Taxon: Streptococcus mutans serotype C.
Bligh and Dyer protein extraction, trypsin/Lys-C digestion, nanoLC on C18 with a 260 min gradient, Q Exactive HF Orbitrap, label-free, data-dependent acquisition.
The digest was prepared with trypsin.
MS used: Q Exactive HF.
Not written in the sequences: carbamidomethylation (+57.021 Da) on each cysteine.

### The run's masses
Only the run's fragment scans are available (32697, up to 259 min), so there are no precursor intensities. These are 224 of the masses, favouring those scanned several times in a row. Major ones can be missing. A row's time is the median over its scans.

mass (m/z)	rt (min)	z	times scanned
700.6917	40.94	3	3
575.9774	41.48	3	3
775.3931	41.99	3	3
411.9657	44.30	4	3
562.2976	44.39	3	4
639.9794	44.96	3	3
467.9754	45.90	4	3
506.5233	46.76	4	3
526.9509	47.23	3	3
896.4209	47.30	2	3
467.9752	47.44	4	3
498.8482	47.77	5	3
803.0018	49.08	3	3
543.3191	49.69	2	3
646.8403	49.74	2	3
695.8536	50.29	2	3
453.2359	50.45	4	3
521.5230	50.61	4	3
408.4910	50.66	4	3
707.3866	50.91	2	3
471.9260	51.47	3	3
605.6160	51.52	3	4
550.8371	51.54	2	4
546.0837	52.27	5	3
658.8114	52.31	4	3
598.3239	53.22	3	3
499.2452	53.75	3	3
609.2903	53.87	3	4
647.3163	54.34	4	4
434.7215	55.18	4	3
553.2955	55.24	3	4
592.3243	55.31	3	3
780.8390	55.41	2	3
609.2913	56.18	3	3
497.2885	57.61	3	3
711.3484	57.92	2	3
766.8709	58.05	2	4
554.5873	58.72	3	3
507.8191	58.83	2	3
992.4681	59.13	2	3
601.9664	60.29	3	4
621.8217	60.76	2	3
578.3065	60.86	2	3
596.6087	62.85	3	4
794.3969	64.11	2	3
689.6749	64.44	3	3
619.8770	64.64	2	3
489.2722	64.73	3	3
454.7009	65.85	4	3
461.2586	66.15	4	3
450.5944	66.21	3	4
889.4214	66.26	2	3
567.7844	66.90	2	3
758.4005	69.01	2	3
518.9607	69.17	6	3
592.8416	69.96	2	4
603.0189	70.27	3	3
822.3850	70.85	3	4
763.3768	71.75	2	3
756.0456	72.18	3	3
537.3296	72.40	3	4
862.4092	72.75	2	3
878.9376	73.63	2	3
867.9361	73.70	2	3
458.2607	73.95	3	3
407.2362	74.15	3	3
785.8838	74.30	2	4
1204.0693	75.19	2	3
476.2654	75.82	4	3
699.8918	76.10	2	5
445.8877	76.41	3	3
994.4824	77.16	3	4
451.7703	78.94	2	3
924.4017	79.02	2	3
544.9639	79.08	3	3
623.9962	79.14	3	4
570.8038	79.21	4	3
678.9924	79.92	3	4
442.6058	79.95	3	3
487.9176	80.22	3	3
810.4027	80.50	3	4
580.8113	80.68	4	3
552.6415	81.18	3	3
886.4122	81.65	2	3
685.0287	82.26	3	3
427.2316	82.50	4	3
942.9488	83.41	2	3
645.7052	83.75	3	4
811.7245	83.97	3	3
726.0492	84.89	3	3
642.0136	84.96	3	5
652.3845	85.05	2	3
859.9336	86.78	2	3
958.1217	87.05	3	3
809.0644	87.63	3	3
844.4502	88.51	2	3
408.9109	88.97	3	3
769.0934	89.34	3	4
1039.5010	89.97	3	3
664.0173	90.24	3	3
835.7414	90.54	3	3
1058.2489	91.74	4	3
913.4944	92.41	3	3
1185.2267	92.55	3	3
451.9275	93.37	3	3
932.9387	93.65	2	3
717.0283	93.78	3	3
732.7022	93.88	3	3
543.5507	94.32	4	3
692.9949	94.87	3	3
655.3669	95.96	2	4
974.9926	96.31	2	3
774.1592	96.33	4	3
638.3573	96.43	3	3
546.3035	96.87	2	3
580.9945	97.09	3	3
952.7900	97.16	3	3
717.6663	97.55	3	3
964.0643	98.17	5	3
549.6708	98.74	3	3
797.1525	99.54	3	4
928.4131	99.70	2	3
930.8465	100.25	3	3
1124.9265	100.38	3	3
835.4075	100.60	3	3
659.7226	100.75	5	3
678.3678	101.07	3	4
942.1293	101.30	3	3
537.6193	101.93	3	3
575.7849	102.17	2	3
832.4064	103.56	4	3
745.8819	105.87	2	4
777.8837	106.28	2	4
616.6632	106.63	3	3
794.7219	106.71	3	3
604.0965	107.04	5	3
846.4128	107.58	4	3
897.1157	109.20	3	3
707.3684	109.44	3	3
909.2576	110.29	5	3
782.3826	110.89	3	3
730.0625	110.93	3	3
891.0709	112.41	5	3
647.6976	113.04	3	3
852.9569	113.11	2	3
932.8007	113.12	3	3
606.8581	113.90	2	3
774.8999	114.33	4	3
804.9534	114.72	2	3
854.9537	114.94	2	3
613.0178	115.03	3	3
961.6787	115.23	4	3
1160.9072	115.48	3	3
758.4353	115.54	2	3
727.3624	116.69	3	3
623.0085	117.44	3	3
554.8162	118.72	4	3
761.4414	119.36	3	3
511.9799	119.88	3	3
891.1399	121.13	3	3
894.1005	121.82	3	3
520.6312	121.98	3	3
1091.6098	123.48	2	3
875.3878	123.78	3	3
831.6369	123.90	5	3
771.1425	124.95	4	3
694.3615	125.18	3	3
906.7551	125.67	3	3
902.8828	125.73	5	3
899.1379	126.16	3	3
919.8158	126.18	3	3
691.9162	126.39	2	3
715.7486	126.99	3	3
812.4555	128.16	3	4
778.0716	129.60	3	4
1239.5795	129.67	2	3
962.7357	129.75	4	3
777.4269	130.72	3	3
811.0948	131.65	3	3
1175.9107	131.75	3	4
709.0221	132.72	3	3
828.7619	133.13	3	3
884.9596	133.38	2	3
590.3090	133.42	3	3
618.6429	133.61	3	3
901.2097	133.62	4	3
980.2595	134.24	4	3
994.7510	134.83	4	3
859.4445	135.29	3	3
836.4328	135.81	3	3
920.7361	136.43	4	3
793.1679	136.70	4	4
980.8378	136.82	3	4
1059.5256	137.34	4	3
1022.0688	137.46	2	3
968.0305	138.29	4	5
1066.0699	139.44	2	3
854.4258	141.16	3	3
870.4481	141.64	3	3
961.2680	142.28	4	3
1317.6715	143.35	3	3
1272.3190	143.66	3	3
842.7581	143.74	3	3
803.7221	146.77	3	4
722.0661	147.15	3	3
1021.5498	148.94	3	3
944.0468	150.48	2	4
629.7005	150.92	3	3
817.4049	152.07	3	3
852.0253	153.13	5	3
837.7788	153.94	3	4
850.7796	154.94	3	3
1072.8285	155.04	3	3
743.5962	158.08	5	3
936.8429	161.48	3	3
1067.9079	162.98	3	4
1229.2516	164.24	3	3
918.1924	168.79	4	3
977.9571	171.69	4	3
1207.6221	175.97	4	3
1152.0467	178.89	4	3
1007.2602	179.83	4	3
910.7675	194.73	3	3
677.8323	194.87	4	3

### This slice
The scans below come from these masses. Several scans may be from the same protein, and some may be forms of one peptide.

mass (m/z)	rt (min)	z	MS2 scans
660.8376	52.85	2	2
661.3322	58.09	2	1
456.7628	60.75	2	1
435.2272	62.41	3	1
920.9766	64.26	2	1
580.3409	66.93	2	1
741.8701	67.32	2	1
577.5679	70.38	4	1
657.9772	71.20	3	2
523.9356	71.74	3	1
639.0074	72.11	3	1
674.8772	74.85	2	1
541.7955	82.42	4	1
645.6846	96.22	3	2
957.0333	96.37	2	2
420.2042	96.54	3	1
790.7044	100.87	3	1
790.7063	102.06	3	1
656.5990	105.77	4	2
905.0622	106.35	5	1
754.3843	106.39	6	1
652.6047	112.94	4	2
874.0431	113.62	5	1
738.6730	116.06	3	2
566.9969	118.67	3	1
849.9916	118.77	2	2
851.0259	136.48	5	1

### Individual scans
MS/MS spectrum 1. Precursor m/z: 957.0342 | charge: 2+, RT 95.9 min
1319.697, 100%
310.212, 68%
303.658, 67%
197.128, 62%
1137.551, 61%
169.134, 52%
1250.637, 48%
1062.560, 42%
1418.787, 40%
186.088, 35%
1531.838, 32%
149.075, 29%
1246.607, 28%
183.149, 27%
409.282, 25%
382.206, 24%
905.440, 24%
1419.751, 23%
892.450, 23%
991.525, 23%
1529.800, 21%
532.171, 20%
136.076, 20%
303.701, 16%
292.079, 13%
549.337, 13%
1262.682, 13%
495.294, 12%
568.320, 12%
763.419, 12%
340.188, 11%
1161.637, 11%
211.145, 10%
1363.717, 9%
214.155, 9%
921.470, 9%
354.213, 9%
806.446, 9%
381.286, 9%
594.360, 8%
Peptide matches: {"GQPVLVGTVAVETSDLISK": "99%"}
Protein: Protein translocase subunit SecA (secA, Q8DSF0)
What each peak is:
m/z 186.088: b2
m/z 310.212: internal-PVL
m/z 354.213: a4
m/z 382.206: b4
m/z 409.282: internal-PVLV
m/z 495.294: b5
m/z 594.360: b6
m/z 763.419: y7
m/z 892.450: y8
m/z 991.525: y9
m/z 1062.560: y10
m/z 1161.637: y11
m/z 1262.682: y12
m/z 1319.697: y13
m/z 1418.787: y14
m/z 1531.838: y15
Further peaks fit a co-eluting peptide: MCPIETPEGPNIGLINNLSSYGHLNK, charge 3, m/z 956.81; its peaks: b2 292.079, y5 568.320, y8 905.440, y11 1246.607, y14 1529.800

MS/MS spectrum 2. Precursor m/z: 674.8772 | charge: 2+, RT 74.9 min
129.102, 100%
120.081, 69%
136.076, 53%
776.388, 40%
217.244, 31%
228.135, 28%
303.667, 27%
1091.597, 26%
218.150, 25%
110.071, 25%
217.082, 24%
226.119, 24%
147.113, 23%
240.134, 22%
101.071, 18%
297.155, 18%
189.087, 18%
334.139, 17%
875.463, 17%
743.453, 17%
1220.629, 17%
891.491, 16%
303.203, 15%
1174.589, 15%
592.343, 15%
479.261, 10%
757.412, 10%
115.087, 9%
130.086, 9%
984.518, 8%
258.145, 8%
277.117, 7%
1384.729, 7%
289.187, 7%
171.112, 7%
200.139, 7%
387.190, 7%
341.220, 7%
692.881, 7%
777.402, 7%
Peptide matches: {"KESLDAILNFAK": "99%"}
Protein: Protein translocase subunit SecA (secA, Q8DSF0)
What each peak is:
m/z 120.081: immonium F
m/z 129.102: y1-H2O
m/z 130.086: y1-NH3
m/z 147.113: y1
m/z 200.139: y2-H2O
m/z 218.150: y2
m/z 240.134: b2-H2O
m/z 258.145: b2
m/z 341.220: internal-ILN
m/z 479.261: y4
m/z 592.343: y5
m/z 757.412: b7
m/z 891.491: y8
m/z 984.518: b9
m/z 1091.597: y10
m/z 1220.629: y11

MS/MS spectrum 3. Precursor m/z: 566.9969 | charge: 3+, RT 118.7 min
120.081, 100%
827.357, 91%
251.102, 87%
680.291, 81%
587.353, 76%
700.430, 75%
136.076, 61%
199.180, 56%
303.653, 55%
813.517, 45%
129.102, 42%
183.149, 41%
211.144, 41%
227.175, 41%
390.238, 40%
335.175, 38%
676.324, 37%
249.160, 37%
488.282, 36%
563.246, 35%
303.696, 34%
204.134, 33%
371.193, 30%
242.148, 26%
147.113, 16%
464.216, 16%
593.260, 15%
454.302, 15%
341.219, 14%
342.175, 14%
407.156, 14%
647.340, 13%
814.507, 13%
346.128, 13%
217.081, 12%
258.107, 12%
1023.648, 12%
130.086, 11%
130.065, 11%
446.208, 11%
Peptide matches: {"DYQVGIPLILVNNIK": "99%"}
Protein: UDP-N-acetylmuramoyl-L-alanyl-D-glutamate--L-lysine ligase (murE, Q8DST2)
What each peak is:
m/z 129.102: y1-H2O
m/z 130.086: y1-NH3
m/z 136.076: immonium Y
m/z 147.113: y1
m/z 251.102: a2
m/z 342.175: internal-NNI
m/z 407.156: b3
m/z 488.282: y4
m/z 563.246: b5
m/z 587.353: y5
m/z 676.324: b6
m/z 700.430: y6
m/z 813.517: y7
m/z 1023.648: y9
Further peaks fit a co-eluting peptide: ILYLQEIFSEEMGK, charge 3, m/z 567.29; its peaks: y2 204.134, b2 227.175, y3 335.175, b3 390.238, y4 464.216, y5 593.260, y6 680.291, y7 827.357

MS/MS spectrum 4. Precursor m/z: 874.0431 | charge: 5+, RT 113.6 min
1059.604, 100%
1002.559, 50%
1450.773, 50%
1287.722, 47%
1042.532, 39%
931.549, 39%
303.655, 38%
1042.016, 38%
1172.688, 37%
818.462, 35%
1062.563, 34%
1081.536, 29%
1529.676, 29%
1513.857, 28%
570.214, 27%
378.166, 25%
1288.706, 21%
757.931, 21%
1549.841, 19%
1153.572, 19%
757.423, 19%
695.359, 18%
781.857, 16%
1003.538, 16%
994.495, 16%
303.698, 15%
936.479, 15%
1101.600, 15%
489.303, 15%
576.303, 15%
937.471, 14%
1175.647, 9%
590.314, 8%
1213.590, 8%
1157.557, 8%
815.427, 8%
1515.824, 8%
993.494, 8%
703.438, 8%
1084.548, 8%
Peptide matches: {"ADFGYVINAHPELQVILTADDPNNEDPQLISQEIAHHIK with an M+1 precursor": "55%"}
Protein: UDP-N-acetylmuramoyl-L-alanyl-D-glutamate--L-lysine ligase (murE, Q8DST2), if the peptide is right
What each peak is:
m/z 757.423: y13^2
m/z 757.931: y13^2+i
m/z 936.479: y16^2
m/z 937.471: y25^3
m/z 993.494: y17^2
m/z 1042.016: y18^2
m/z 1062.563: y9
m/z 1084.548: b20^2
m/z 1175.647: y10

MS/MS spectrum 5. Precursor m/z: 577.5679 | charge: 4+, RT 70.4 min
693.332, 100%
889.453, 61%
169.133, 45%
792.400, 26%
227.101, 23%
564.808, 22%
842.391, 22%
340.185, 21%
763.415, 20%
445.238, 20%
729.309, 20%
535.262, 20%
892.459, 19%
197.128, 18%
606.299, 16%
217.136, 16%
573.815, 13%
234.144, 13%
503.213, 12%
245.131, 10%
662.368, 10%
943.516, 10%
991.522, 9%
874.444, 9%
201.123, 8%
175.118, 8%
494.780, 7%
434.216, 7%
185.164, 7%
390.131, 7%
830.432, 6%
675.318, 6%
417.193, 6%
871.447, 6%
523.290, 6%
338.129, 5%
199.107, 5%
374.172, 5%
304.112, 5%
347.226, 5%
Relative to scan 1, the neutral mass is about 394.19 Da heavier. Recurring here: scan 1's y7, y8 and y9.
Peptide matches: {"HEKGQPVLVGTVAVETSDLISK": "90%"}
Protein: Protein translocase subunit SecA (secA, Q8DSF0)
What each peak is:
m/z 234.144: y2
m/z 304.112: internal-TSD
m/z 347.226: y3
m/z 417.193: internal-VETS
m/z 434.216: b4-H2O
m/z 494.780: b9^2
m/z 523.290: b10^2
m/z 564.808: b11-H2O^2
m/z 573.815: b11^2
m/z 662.368: y6
m/z 763.415: y7
m/z 874.444: y8-H2O
m/z 892.459: y8
m/z 991.522: y9

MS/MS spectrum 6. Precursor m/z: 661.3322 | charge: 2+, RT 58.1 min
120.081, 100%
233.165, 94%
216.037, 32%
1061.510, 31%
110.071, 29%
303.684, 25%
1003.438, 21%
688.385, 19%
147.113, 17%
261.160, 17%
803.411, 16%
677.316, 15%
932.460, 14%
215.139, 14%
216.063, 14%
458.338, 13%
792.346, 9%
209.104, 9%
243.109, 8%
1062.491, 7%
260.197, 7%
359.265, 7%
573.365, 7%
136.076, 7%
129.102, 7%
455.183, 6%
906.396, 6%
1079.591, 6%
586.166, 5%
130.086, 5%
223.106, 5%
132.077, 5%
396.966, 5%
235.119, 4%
Peptide matches: {"FIEEDN(+0.98)DVVIK": "99%"}
Protein: Protein translocase subunit SecA (secA, Q8DSF0)
What each peak is:
m/z 120.081: immonium F
m/z 129.102: y1-H2O
m/z 130.086: y1-NH3
m/z 147.113: y1
m/z 233.165: a2
m/z 260.197: y2
m/z 261.160: b2
m/z 359.265: y3
m/z 458.338: y4
m/z 573.365: y5
m/z 688.385: y6
m/z 803.411: y7
m/z 932.460: y8
m/z 1061.510: y9

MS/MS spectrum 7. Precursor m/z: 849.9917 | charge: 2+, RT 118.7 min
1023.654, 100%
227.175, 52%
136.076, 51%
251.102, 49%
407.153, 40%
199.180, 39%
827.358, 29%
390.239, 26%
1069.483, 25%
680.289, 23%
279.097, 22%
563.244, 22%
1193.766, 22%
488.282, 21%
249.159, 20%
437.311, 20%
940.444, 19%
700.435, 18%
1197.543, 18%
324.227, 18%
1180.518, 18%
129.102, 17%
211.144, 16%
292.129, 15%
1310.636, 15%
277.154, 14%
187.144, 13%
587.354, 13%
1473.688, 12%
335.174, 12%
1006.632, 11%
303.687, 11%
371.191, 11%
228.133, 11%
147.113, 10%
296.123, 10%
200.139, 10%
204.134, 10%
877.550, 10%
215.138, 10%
The same neutral mass as scan 3, in a different charge state and at about the same time. Recurring here: that scan's b3, b5, y1, y4, y5, y6 and y9.
Peptide matches: {"DYQVGIPLILVNNIK": "99%"}
Protein: UDP-N-acetylmuramoyl-L-alanyl-D-glutamate--L-lysine ligase (murE, Q8DST2)
What each peak is:
m/z 129.102: y1-H2O
m/z 136.076: immonium Y
m/z 147.113: y1
m/z 199.180: internal-LI-CO
m/z 200.139: internal-QV-CO
m/z 211.144: internal-IP
m/z 227.175: internal-LI
m/z 228.133: internal-QV
m/z 251.102: a2
m/z 279.097: b2
m/z 292.129: internal-YQ
m/z 324.227: internal-IPL
m/z 407.153: b3
m/z 437.311: internal-IPLI
m/z 488.282: y4
m/z 563.244: b5
m/z 587.354: y5
m/z 700.435: y6
m/z 1006.632: y9-NH3
m/z 1023.654: y9
m/z 1193.766: y11

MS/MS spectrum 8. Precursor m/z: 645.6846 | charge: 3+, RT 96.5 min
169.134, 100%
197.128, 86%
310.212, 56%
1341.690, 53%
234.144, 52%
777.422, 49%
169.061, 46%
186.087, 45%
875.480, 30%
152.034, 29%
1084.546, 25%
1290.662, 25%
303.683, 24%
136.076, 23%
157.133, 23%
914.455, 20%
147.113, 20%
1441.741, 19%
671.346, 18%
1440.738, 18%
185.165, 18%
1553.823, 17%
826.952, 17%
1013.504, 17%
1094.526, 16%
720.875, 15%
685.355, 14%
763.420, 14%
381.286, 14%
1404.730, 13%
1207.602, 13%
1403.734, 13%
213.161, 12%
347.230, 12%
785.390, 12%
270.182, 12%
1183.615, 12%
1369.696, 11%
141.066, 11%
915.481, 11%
Compared with scan 1, the neutral mass is about 21.98 Da heavier. Shared peaks include that scan's b2 and y7. Moved by the same mass: scan 1's y9 to 1013.504, y10 to 1084.546, y11 to 1183.615, y13 to 1341.690, y14 to 1440.738.
Peptide matches: {"GQPVLVGTVAVETSDLISK + a sodium ion in place of a proton (+21.982 Da) (site open)": "90%"}
Protein: Protein translocase subunit SecA (secA, Q8DSF0)
What each peak is:
m/z 147.113: y1
m/z 169.061: b2-NH3
m/z 169.134: internal-PV-CO
m/z 185.165: internal-VL-CO
m/z 186.087: b2
m/z 197.128: internal-PV
m/z 213.161: internal-VL
m/z 234.144: y2
m/z 270.182: internal-LVG
m/z 310.212: internal-PVL
m/z 347.230: y3
m/z 671.346: y13^2
m/z 720.875: y14^2
m/z 763.420: y7
m/z 777.422: y15^2
m/z 826.952: y16^2
m/z 875.480: y17^2
m/z 914.455: y8
m/z 1013.504: y9
m/z 1084.546: y10
m/z 1183.615: y11
m/z 1341.690: y13
m/z 1440.738: y14
m/z 1441.741: y14+i
m/z 1553.823: y15

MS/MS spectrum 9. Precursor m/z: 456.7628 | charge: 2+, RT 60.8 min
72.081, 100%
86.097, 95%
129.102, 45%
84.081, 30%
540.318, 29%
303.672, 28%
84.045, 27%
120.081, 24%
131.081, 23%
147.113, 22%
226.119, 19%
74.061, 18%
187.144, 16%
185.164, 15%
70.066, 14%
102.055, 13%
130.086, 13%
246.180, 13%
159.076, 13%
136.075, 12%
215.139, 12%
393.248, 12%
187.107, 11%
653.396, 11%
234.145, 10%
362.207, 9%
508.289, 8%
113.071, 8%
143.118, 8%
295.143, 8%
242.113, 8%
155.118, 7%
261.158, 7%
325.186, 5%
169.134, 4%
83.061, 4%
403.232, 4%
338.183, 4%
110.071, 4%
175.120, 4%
Peptide matches: {"ASTLFFVK": "99%"}
Protein: UDP-N-acetylmuramoyl-L-alanyl-D-glutamate--L-lysine ligase (murE, Q8DST2)
What each peak is:
m/z 72.081: immonium V
m/z 74.061: immonium T
m/z 84.081: immonium K-NH3
m/z 86.097: immonium L/I
m/z 120.081: immonium F
m/z 129.102: y1-H2O
m/z 130.086: y1-NH3
m/z 131.081: a2
m/z 147.113: y1
m/z 159.076: b2
m/z 187.144: internal-TL-CO
m/z 215.139: internal-TL
m/z 242.113: b3-H2O
m/z 246.180: y2
m/z 261.158: internal-LF
m/z 295.143: internal-FF
m/z 362.207: internal-TLF
m/z 393.248: y3
m/z 540.318: y4
m/z 653.396: y5

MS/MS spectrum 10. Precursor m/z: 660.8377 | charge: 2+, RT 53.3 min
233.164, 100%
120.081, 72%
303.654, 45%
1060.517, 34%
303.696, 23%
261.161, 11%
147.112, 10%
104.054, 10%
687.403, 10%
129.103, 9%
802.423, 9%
Compared with scan 6, the neutral mass is about 0.99 Da lighter. Recurring here: that scan's b2 and y1. Shifted by that mass: scan 6's y6 to 687.403, y7 to 802.423, y9 to 1060.517.
Peptide matches: {"FIEEDNDVVIK": "90%"}
Protein: Protein translocase subunit SecA (secA, Q8DSF0)
What each peak is:
m/z 120.081: immonium F
m/z 129.103: y1-H2O
m/z 147.112: y1
m/z 233.164: a2
m/z 261.161: b2
m/z 687.403: y6
m/z 802.423: y7
m/z 1060.517: y9

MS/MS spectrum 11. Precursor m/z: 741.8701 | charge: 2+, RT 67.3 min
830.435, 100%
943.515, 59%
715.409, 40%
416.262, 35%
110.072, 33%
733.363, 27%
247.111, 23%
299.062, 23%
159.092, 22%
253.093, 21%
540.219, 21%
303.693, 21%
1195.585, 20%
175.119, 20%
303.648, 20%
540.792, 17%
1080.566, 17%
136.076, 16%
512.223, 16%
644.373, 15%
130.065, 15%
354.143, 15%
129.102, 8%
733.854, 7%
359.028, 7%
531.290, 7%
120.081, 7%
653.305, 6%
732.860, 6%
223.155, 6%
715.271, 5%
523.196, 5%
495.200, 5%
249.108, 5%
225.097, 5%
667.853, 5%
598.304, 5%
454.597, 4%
Peptide matches: {"WTDHIDALDQLR": "99%"}
Protein: Protein translocase subunit SecA (secA, Q8DSF0)
What each peak is:
m/z 110.072: immonium H
m/z 159.092: immonium W
m/z 175.119: y1
m/z 225.097: internal-DH-CO
m/z 253.093: internal-DH
m/z 354.143: internal-TDH
m/z 416.262: y3
m/z 512.223: a4
m/z 531.290: y4
m/z 540.219: b4
m/z 540.792: y9^2
m/z 598.304: y10^2
m/z 644.373: y5
m/z 653.305: b5
m/z 715.409: y6
m/z 732.860: p-H2O^2
m/z 733.363: p-NH3^2
m/z 830.435: y7
m/z 943.515: y8
m/z 1080.566: y9

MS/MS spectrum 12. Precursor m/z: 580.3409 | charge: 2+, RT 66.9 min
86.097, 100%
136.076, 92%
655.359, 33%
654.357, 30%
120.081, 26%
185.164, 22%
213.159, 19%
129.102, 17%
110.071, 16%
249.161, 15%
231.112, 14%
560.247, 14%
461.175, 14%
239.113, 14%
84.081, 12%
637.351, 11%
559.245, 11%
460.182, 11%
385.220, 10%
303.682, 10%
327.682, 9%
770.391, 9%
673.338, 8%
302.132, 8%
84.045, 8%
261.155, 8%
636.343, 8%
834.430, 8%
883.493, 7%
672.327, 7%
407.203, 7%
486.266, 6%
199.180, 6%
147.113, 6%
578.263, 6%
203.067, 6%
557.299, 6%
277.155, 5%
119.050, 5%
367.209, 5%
Peptide matches: {"VLILM(+15.99)VVDNK": "90%"}
Protein: Protein translocase subunit SecA (secA, Q8DSF0)
What each peak is:
m/z 84.081: immonium K-NH3
m/z 86.097: immonium L/I
m/z 129.102: y1-H2O
m/z 147.113: y1
m/z 185.164: a2
m/z 213.159: b2
m/z 261.155: y2
m/z 557.299: y5-NH3
m/z 834.430: y7

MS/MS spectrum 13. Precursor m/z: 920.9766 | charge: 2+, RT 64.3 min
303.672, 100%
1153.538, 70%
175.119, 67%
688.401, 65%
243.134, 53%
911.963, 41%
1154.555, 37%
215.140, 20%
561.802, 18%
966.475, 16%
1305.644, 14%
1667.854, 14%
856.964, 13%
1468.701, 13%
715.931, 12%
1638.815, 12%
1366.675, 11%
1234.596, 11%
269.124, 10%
Peptide matches: {"EIIYAERYDVITAER": "90%"}
Protein: Protein translocase subunit SecA (secA, Q8DSF0)
What each peak is:
m/z 175.119: y1
m/z 215.140: a2
m/z 243.134: b2
m/z 561.802: y9^2
m/z 688.401: y6
m/z 911.963: p-H2O^2
m/z 966.475: y8
m/z 1153.538: b9
m/z 1234.596: b10-H2O
m/z 1305.644: y11-NH3
m/z 1468.701: y12-NH3

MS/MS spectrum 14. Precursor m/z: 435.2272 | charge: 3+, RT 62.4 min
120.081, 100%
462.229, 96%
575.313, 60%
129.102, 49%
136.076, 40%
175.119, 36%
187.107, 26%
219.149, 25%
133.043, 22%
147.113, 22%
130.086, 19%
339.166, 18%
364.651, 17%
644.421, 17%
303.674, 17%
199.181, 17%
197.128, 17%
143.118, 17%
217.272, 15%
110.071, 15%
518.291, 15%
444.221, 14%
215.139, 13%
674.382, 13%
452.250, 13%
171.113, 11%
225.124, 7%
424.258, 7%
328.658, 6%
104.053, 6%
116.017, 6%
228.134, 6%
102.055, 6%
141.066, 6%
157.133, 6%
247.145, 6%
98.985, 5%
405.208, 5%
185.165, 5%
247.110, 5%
Peptide matches: {"ELGGLCVIGTER": "90%"}
Protein: Protein translocase subunit SecA (secA, Q8DSF0)
What each peak is:
m/z 102.055: a1
m/z 133.043: immonium C(cam)
m/z 175.119: y1
m/z 215.139: a2
m/z 225.124: b2-H2O
m/z 228.134: internal-LGG
m/z 339.166: b4-H2O
m/z 405.208: y3
m/z 444.221: y4-H2O
m/z 452.250: b5-H2O
m/z 462.229: y4
m/z 575.313: y5
m/z 674.382: y6

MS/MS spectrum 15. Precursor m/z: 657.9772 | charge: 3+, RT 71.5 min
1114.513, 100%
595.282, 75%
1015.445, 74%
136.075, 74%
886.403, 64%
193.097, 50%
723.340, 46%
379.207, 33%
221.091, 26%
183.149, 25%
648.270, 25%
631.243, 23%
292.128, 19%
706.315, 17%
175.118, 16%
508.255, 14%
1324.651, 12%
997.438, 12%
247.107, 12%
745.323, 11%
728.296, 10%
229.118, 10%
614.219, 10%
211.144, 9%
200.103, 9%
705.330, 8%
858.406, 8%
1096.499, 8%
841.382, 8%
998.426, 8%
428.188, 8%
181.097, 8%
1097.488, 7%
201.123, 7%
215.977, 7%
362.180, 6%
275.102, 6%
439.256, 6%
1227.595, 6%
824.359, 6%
Peptide matches: {"GYAQNNPIVEYQSEGFR": "99%"}
Protein: Protein translocase subunit SecA (secA, Q8DSF0)
What each peak is:
m/z 136.075: immonium Y
m/z 175.118: y1
m/z 183.149: internal-PI-CO
m/z 193.097: a2
m/z 200.103: internal-AQ
m/z 201.123: internal-VE-CO
m/z 211.144: internal-PI
m/z 221.091: b2
m/z 229.118: internal-VE
m/z 292.128: b3
m/z 379.207: y3
m/z 428.188: internal-AQNN
m/z 439.256: internal-PIVE
m/z 508.255: y4
m/z 595.282: y5
m/z 631.243: b6-NH3
m/z 648.270: b6
m/z 705.330: y6-H2O
m/z 706.315: y6-NH3
m/z 723.340: y6
m/z 728.296: b7-NH3
m/z 745.323: b7
m/z 841.382: b8-NH3
m/z 858.406: b8
m/z 886.403: y7
m/z 997.438: y8-H2O
m/z 998.426: y8-NH3
m/z 1015.445: y8
m/z 1096.499: y9-H2O
m/z 1097.488: y9-NH3
m/z 1114.513: y9
m/z 1227.595: y10
m/z 1324.651: y11

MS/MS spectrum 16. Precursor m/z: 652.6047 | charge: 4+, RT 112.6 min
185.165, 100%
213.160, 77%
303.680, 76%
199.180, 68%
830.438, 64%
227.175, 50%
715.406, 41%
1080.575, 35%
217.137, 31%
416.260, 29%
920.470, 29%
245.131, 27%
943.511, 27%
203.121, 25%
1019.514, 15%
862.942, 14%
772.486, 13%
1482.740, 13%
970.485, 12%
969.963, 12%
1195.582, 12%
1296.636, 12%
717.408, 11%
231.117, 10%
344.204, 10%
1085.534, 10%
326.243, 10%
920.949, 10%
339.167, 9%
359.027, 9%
Against scan 11, this peptide measures about 1124.66 Da heavier. The peaks in common include scan 11's y3, y6, y7, y8 and y9.
Peptide matches: {"VLILMVVDNKWTDHIDALDQLR": "99%"}
Protein: Protein translocase subunit SecA (secA, Q8DSF0)
What each peak is:
m/z 185.165: a2
m/z 199.180: internal-LI-CO
m/z 203.121: internal-MV-CO
m/z 213.160: b2
m/z 217.137: internal-LM-CO
m/z 227.175: internal-LI
m/z 231.117: internal-MV
m/z 245.131: internal-LM
m/z 326.243: b3
m/z 416.260: y3
m/z 715.406: y6
m/z 830.438: y7
m/z 862.942: y14^2
m/z 920.470: y15^2
m/z 943.511: y8
m/z 1019.514: y17^2
m/z 1080.575: y9
m/z 1296.636: y11
m/z 1482.740: y12

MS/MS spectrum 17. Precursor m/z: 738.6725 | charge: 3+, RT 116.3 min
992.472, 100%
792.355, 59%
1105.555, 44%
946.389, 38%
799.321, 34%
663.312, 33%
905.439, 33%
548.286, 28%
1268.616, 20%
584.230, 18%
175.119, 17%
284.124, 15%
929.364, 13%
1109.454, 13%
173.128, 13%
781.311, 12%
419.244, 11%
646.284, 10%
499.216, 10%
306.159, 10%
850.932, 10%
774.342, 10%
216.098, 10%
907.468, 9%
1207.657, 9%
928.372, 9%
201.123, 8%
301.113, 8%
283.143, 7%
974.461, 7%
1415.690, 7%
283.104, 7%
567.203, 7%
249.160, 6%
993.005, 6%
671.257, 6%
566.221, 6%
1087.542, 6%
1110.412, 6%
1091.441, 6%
Peptide matches: {"QGDPGESQFYLSLEDELMR": "99%"}
Protein: Protein translocase subunit SecA (secA, Q8DSF0)
What each peak is:
m/z 173.128: internal-LS-CO
m/z 175.119: y1
m/z 201.123: internal-LS
m/z 216.098: internal-SQ
m/z 283.104: b3-H2O
m/z 284.124: internal-PGE
m/z 301.113: b3
m/z 306.159: y2
m/z 419.244: y3
m/z 499.216: internal-PGESQ
m/z 548.286: y4
m/z 566.221: b6-H2O
m/z 567.203: b6-NH3
m/z 584.230: b6
m/z 646.284: y5-NH3
m/z 663.312: y5
m/z 671.257: b7
m/z 774.342: y6-H2O
m/z 781.311: b8-H2O
m/z 792.355: y6
m/z 799.321: b8
m/z 905.439: y7
m/z 928.372: b9-H2O
m/z 929.364: b9-NH3
m/z 946.389: b9
m/z 974.461: y8-H2O
m/z 992.472: y8
m/z 1087.542: y9-H2O
m/z 1091.441: b10-H2O
m/z 1105.555: y9
m/z 1109.454: b10
m/z 1268.616: y10
m/z 1415.690: y11

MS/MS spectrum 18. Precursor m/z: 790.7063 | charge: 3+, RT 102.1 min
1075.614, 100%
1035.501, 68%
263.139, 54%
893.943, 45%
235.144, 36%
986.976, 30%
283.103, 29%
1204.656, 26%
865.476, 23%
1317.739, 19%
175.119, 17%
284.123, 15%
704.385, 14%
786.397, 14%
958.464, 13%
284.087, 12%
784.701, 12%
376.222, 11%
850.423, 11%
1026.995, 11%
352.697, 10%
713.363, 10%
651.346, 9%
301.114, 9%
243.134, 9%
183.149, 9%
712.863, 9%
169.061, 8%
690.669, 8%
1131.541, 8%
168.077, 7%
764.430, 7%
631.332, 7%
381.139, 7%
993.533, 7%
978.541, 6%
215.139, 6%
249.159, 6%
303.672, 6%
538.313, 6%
Relative to scan 17, the neutral mass is about 156.10 Da heavier. Shared peaks include that scan's b3 and y1. Shifted by that mass: scan 17's y4 to 704.385 (y5 here).
Peptide matches: {"QGDPGESQFYLSLEDELMRR": "99%"}
Protein: Protein translocase subunit SecA (secA, Q8DSF0)
What each peak is:
m/z 168.077: b2-H2O
m/z 169.061: b2-NH3
m/z 175.119: y1
m/z 215.139: internal-LE-CO
m/z 243.134: internal-LE
m/z 283.103: b3-H2O
m/z 284.087: b3-NH3
m/z 284.123: internal-PGE
m/z 301.114: b3
m/z 352.697: y5^2
m/z 381.139: b4-NH3
m/z 631.332: y10^2
m/z 690.669: y17^3
m/z 704.385: y5
m/z 712.863: y11^2
m/z 713.363: y11^2+i
m/z 784.701: p-H2O^3
m/z 786.397: y12^2
m/z 850.423: y13^2
m/z 893.943: y14^2
m/z 958.464: y15^2
m/z 986.976: y16^2
m/z 1026.995: y17-NH3^2
m/z 1035.501: y17^2
m/z 1131.541: y9-NH3
Further peaks fit a co-eluting peptide: VYIEPITIEFVTR, charge 2, m/z 790.44; its peaks: b2 263.139, b3 376.222, y5 651.346, y6 764.430, y7 865.476, y9 1075.614, y10 1204.656, y11 1317.739

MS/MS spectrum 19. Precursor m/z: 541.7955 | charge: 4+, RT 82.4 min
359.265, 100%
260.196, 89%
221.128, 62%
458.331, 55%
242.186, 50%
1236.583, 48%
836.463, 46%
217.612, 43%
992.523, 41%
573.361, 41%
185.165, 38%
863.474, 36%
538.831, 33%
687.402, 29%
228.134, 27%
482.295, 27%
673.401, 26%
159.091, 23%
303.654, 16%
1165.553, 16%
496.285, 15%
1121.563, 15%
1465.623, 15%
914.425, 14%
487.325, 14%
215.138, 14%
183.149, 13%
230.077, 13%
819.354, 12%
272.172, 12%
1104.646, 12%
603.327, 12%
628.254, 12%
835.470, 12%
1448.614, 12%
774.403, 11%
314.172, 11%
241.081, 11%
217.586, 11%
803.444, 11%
Compared with scan 6, the neutral mass is about 842.50 Da heavier. Recurring here: scan 6's y2, y3, y4 and y5.
Peptide matches: {"IKAFLDRFIEEDNDVVIK": "90%"}
Protein: Protein translocase subunit SecA (secA, Q8DSF0)
What each peak is:
m/z 242.186: b2
m/z 260.196: y2
m/z 314.172: internal-DVV
m/z 359.265: y3
m/z 458.331: y4
m/z 496.285: b8^2
m/z 573.361: y5
m/z 687.402: y6
m/z 1104.646: b9

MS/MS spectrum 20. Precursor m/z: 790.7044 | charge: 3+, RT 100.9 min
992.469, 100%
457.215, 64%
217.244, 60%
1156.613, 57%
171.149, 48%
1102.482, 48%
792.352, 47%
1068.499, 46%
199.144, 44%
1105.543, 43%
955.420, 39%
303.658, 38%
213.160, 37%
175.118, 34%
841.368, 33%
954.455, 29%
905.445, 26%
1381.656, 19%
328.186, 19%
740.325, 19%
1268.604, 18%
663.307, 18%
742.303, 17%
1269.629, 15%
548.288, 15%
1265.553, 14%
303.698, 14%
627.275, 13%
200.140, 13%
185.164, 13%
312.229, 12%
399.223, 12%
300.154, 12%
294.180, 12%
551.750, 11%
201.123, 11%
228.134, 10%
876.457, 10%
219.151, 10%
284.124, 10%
Relative to scan 17, this peptide measures about 156.10 Da heavier. Shared peaks include that scan's y1, y4, y5, y6, y7, y8, y9 and y10. Shifted by that mass: scan 17's b3 to 457.215 (b4 here), b6 to 740.325 (b7 here), b8 to 955.420 (b9 here), b9 to 1102.482 (b10 here), b10 to 1265.553 (b11 here).
Peptide matches: {"RQGDPGESQFYLSLEDELMR": "99%"}
Protein: Protein translocase subunit SecA (secA, Q8DSF0)
What each peak is:
m/z 175.118: y1
m/z 201.123: internal-LS
m/z 284.124: internal-PGE
m/z 457.215: b4
m/z 548.288: y4
m/z 551.750: b10^2
m/z 663.307: y5
m/z 740.325: b7
m/z 792.352: y6
m/z 905.445: y7
m/z 955.420: b9
m/z 992.469: y8
m/z 1102.482: b10
m/z 1105.543: y9
m/z 1265.553: b11
m/z 1268.604: y10

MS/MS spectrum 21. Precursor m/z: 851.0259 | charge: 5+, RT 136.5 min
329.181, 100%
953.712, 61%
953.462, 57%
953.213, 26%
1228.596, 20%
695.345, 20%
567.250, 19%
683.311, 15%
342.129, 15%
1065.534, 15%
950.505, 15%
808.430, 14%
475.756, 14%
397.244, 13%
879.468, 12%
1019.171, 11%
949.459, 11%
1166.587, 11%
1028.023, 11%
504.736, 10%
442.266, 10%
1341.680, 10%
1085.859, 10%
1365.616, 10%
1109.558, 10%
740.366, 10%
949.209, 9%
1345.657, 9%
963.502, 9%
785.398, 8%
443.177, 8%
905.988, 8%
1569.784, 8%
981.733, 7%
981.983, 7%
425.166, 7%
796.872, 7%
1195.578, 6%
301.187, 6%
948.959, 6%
Peptide matches: {"TNLLPEDTISLHDIEDLNYEDIKDLLYDAALKNYDR": "90%"}
Protein: Protein translocase subunit SecA (secA, Q8DSF0)
What each peak is:
m/z 301.187: a3
m/z 329.181: b3
m/z 342.129: internal-PED
m/z 442.266: b4
m/z 443.177: internal-PEDT
m/z 475.756: y8^2
m/z 567.250: y4
m/z 695.345: y5
m/z 785.398: y13^2
m/z 808.430: y6
m/z 879.468: y7
m/z 905.988: y15^2
m/z 950.505: y8
m/z 963.502: y16^2
m/z 1028.023: y17^2
m/z 1065.534: y9
m/z 1109.558: y18^2
m/z 1228.596: y10
m/z 1341.680: y11
m/z 1569.784: y13

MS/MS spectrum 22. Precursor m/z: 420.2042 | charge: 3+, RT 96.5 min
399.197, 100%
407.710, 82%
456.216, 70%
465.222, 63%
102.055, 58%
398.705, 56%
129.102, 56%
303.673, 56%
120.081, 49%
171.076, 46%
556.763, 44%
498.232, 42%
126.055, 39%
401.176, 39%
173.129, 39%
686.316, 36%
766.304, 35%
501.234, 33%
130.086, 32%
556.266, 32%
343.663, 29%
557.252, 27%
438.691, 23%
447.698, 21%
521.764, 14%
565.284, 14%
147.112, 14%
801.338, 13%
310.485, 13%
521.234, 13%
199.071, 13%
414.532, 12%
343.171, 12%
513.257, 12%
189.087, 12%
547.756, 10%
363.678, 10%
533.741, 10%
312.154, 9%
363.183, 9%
Peptide matches: {"ESLDAILNFAK with a calcium ion in place of two protons (+37.947 Da); the site is not settled": "40%"}
Protein: Protein translocase subunit SecA (secA, Q8DSF0), if the peptide is right
What each peak is:
m/z 102.055: a1
m/z 120.081: immonium F
m/z 129.102: y1-H2O
m/z 130.086: y1-NH3
m/z 147.112: y1
m/z 189.087: a2
m/z 199.071: b2-H2O
m/z 310.485: y8^3
m/z 312.154: b3-H2O
m/z 414.532: p-NH3^3
m/z 456.216: y8-H2O^2
m/z 465.222: y8^2
m/z 513.257: y9-NH3^2
m/z 521.764: y9^2
m/z 556.266: y10-H2O^2
m/z 556.763: y10-NH3^2
m/z 565.284: y10^2

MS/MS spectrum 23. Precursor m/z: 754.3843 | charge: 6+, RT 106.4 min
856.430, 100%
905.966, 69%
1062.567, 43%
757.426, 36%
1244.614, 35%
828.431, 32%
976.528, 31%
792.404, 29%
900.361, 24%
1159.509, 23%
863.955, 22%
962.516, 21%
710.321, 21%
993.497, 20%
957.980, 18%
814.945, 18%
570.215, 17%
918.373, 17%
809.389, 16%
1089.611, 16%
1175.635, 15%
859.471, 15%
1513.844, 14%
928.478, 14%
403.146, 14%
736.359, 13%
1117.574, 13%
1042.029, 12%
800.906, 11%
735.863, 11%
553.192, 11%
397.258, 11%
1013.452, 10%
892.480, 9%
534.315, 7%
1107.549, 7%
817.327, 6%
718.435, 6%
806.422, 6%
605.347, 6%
Peptide matches: {"RADFGYVINAHPELQVILTADDPNNEDPQLISQEIAHHIK": "90%"}
Protein: UDP-N-acetylmuramoyl-L-alanyl-D-glutamate--L-lysine ligase (murE, Q8DST2)
What each peak is:
m/z 397.258: y3
m/z 403.146: internal-TADD
m/z 534.315: y4
m/z 570.215: internal-PNNED
m/z 605.347: y5
m/z 710.321: b6
m/z 718.435: y6
m/z 735.863: b13^2
m/z 736.359: b13^2+i
m/z 757.426: y13^2
m/z 792.404: b14^2
m/z 806.422: y14-NH3^2
m/z 809.389: b7
m/z 814.945: y14^2
m/z 856.430: b15^2
m/z 905.966: b16^2
m/z 962.516: b17^2
m/z 993.497: y17^2
m/z 1042.029: y18^2
m/z 1062.567: y9
m/z 1107.549: b10
m/z 1175.635: y10
m/z 1244.614: b11
m/z 1513.844: y13
Further peaks fit a co-eluting peptide: ENMHYAATLAGMAFSNAFLGINHSLAHK, charge 4, m/z 754.87; its peaks: b7 817.327, b8 918.373, y9 976.528, y10 1089.611

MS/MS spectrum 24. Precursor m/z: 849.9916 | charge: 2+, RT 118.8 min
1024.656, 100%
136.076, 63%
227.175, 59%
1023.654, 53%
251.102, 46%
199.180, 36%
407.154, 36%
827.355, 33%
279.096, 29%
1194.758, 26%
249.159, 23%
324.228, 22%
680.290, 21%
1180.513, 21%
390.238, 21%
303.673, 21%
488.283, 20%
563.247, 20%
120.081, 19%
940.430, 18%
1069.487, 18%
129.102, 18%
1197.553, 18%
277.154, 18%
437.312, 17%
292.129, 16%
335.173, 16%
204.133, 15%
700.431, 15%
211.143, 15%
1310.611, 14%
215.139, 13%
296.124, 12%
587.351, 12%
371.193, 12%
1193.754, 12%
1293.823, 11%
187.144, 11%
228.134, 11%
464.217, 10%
The same precursor as scan 7 and at about the same time. Recurring here: that scan's b2, b3, b5, y4, y5, y6, y9 and y11.
Peptide matches: {"DYQVGIPLILVNNIK": "99%"}
Protein: UDP-N-acetylmuramoyl-L-alanyl-D-glutamate--L-lysine ligase (murE, Q8DST2)
What each peak is:
m/z 129.102: y1-H2O
m/z 136.076: immonium Y
m/z 251.102: a2
m/z 279.096: b2
m/z 324.228: internal-IPL
m/z 407.154: b3
m/z 437.312: internal-IPLI
m/z 488.283: y4
m/z 563.247: b5
m/z 587.351: y5
m/z 700.431: y6
m/z 1023.654: y9
m/z 1193.754: y11

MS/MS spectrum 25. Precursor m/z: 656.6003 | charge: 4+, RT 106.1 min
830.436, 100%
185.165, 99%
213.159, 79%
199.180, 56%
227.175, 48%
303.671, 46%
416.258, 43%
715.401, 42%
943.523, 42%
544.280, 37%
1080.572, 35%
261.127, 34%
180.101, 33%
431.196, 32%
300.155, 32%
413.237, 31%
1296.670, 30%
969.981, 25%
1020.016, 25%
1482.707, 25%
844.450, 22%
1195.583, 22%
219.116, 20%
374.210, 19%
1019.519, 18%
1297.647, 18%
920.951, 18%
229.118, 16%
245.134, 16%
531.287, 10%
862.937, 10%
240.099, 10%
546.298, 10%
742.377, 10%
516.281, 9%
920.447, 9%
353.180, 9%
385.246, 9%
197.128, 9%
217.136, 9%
Compared with scan 16, the neutral mass is about 15.98 Da heavier. Recurring here: that scan's b2, y3, y6, y7, y8, y9, y14^2 and y17^2.
Peptide matches: {"VLILM(+15.99)VVDNKWTDHIDALDQLR": "99%"}
Protein: Protein translocase subunit SecA (secA, Q8DSF0)
What each peak is:
m/z 185.165: a2
m/z 199.180: internal-LI-CO
m/z 213.159: b2
m/z 227.175: internal-LI
m/z 229.118: internal-ID
m/z 261.127: internal-LM(+15.99)
m/z 300.155: internal-IDA
m/z 374.210: internal-ILM(+15.99)
m/z 413.237: internal-IDAL
m/z 416.258: y3
m/z 531.287: y4
m/z 715.401: y6
m/z 830.436: y7
m/z 862.937: y14^2
m/z 920.447: y15^2
m/z 920.951: y15^2+i
m/z 943.523: y8
m/z 969.981: y16^2
m/z 1019.519: y17^2
m/z 1020.016: y17^2+i
m/z 1080.572: y9
m/z 1296.670: y11
m/z 1482.707: y12

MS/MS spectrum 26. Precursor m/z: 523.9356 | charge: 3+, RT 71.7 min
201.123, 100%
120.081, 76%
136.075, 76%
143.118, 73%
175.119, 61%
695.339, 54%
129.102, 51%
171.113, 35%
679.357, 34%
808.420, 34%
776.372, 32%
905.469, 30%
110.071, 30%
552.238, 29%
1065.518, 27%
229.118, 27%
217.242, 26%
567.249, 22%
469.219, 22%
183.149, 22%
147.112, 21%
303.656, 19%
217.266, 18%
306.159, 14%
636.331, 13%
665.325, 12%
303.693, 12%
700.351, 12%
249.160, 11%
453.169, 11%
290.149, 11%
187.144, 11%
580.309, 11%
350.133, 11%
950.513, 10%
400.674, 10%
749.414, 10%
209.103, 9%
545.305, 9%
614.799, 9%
Compared with scan 21, this peptide measures about 2681.31 Da lighter. Recurring here: scan 21's y4, y5, y6, y8 and y9.
Peptide matches: {"DLLYDAALKNYDR": "99%"}
Protein: Protein translocase subunit SecA (secA, Q8DSF0)
What each peak is:
m/z 136.075: immonium Y
m/z 175.119: y1
m/z 201.123: a2
m/z 229.118: b2
m/z 290.149: y2
m/z 350.133: internal-YDA
m/z 567.249: y4
m/z 614.799: y10^2
m/z 695.339: y5
m/z 808.420: y6
m/z 950.513: y8
m/z 1065.518: y9

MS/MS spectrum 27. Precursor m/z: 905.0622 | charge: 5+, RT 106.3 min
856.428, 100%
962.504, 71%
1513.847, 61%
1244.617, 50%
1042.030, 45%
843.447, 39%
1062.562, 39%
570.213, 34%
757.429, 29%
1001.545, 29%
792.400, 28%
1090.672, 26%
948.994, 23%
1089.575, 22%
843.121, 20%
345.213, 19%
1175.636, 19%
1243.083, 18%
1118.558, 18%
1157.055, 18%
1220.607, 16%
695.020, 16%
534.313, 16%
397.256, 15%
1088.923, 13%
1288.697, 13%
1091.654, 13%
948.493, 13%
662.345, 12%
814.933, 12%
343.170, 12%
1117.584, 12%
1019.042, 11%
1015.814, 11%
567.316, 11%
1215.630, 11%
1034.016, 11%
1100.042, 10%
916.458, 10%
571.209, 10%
The same neutral mass as scan 23, in a different charge state and at about the same time. Shared peaks include that scan's y3, y4, y9, y10, y13, y13^2, y14^2 and y18^2.
Peptide matches: {"RADFGYVINAHPELQVILTADDPNNEDPQLISQEIAHHIK": "90%"}
Protein: UDP-N-acetylmuramoyl-L-alanyl-D-glutamate--L-lysine ligase (murE, Q8DST2)
What each peak is:
m/z 343.170: b3
m/z 397.256: y3
m/z 534.313: y4
m/z 567.316: internal-PELQV
m/z 570.213: internal-PNNED
m/z 662.345: b12-H2O^2
m/z 695.020: y18^3
m/z 757.429: y13^2
m/z 792.400: b14^2
m/z 814.933: y14^2
m/z 856.428: b15^2
m/z 962.504: b17^2
m/z 1019.042: b18^2
m/z 1042.030: y18^2
m/z 1062.562: y9
m/z 1157.055: y20^2
m/z 1175.636: y10
m/z 1243.083: y22^2
m/z 1244.617: b11
m/z 1513.847: y13

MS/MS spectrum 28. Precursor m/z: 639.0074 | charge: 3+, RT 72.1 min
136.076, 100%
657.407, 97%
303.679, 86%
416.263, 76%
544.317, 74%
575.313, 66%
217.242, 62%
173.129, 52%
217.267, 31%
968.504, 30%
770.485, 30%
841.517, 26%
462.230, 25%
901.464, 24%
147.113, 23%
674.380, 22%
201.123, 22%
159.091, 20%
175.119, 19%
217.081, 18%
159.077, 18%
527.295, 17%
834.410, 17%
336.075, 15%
Compared with scan 14, the neutral mass is about 611.34 Da heavier. Recurring here: that scan's y1, y4, y5 and y6.
Peptide matches: {"LGEGVRELGGLCVIGTER": "90%"}
Protein: Protein translocase subunit SecA (secA, Q8DSF0)
What each peak is:
m/z 175.119: y1
m/z 462.230: y4
m/z 575.313: y5
m/z 674.380: y6
m/z 834.410: y7
m/z 901.464: y17^2
m/z 968.504: b10

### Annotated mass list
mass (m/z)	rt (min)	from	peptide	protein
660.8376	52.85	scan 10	FIEEDNDVVIK	secA
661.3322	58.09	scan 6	FIEEDN(+0.98)DVVIK	secA
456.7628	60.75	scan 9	ASTLFFVK	murE
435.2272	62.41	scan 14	ELGGLCVIGTER	secA
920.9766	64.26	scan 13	EIIYAERYDVITAER	secA
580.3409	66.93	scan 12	VLILM(+15.99)VVDNK	secA
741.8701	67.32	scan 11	WTDHIDALDQLR	secA
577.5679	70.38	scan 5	HEKGQPVLVGTVAVETSDLISK	secA
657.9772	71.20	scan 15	GYAQNNPIVEYQSEGFR	secA
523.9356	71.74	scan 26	DLLYDAALKNYDR	secA
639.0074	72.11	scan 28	LGEGVRELGGLCVIGTER	secA
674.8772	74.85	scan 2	KESLDAILNFAK	secA
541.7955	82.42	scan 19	IKAFLDRFIEEDNDVVIK	secA
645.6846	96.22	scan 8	GQPVLVGTVAVETSDLISK with a sodium ion in place of a proton (+21.982 Da) (unlocalised)	secA
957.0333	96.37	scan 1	GQPVLVGTVAVETSDLISK	secA
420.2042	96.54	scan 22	ESLDAILNFAK plus a calcium ion in place of two protons (+37.947 Da), site not determined (only a guess)	secA, if the peptide is right
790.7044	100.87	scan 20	RQGDPGESQFYLSLEDELMR	secA
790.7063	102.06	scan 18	QGDPGESQFYLSLEDELMRR	secA
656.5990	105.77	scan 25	VLILM(+15.99)VVDNKWTDHIDALDQLR	secA
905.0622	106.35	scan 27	RADFGYVINAHPELQVILTADDPNNEDPQLISQEIAHHIK	murE
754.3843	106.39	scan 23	RADFGYVINAHPELQVILTADDPNNEDPQLISQEIAHHIK	murE
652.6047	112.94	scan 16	VLILMVVDNKWTDHIDALDQLR	secA
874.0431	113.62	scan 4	ADFGYVINAHPELQVILTADDPNNEDPQLISQEIAHHIK with an M+1 precursor (uncertain)	murE, if the peptide is right
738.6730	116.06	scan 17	QGDPGESQFYLSLEDELMR	secA
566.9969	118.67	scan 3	DYQVGIPLILVNNIK	murE
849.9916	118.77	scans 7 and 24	DYQVGIPLILVNNIK	murE
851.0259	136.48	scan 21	TNLLPEDTISLHDIEDLNYEDIKDLLYDAALKNYDR	secA

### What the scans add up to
- Scans 1, 2, 5, 6, 8, 10, 11, 12, 13, 14, 15, 16, 17, 18, 19, 20, 21, 25, 26 and 28: 17 peptides of Protein translocase subunit SecA (secA, Q8DSF0). These scans cover residues 427-448, 496-513, 529-549, 555-572, 610-624, 651-698, 715-736 and 743-759 of its 839 residues. Scan 22 may belong here too.
- Scans 3, 7, 9, 23, 24 and 27: 3 peptides of UDP-N-acetylmuramoyl-L-alanyl-D-glutamate--L-lysine ligase (murE, Q8DST2). These scans cover residues 49-56, 81-95 and 386-425 of its 483 residues. Scan 4 may belong here too.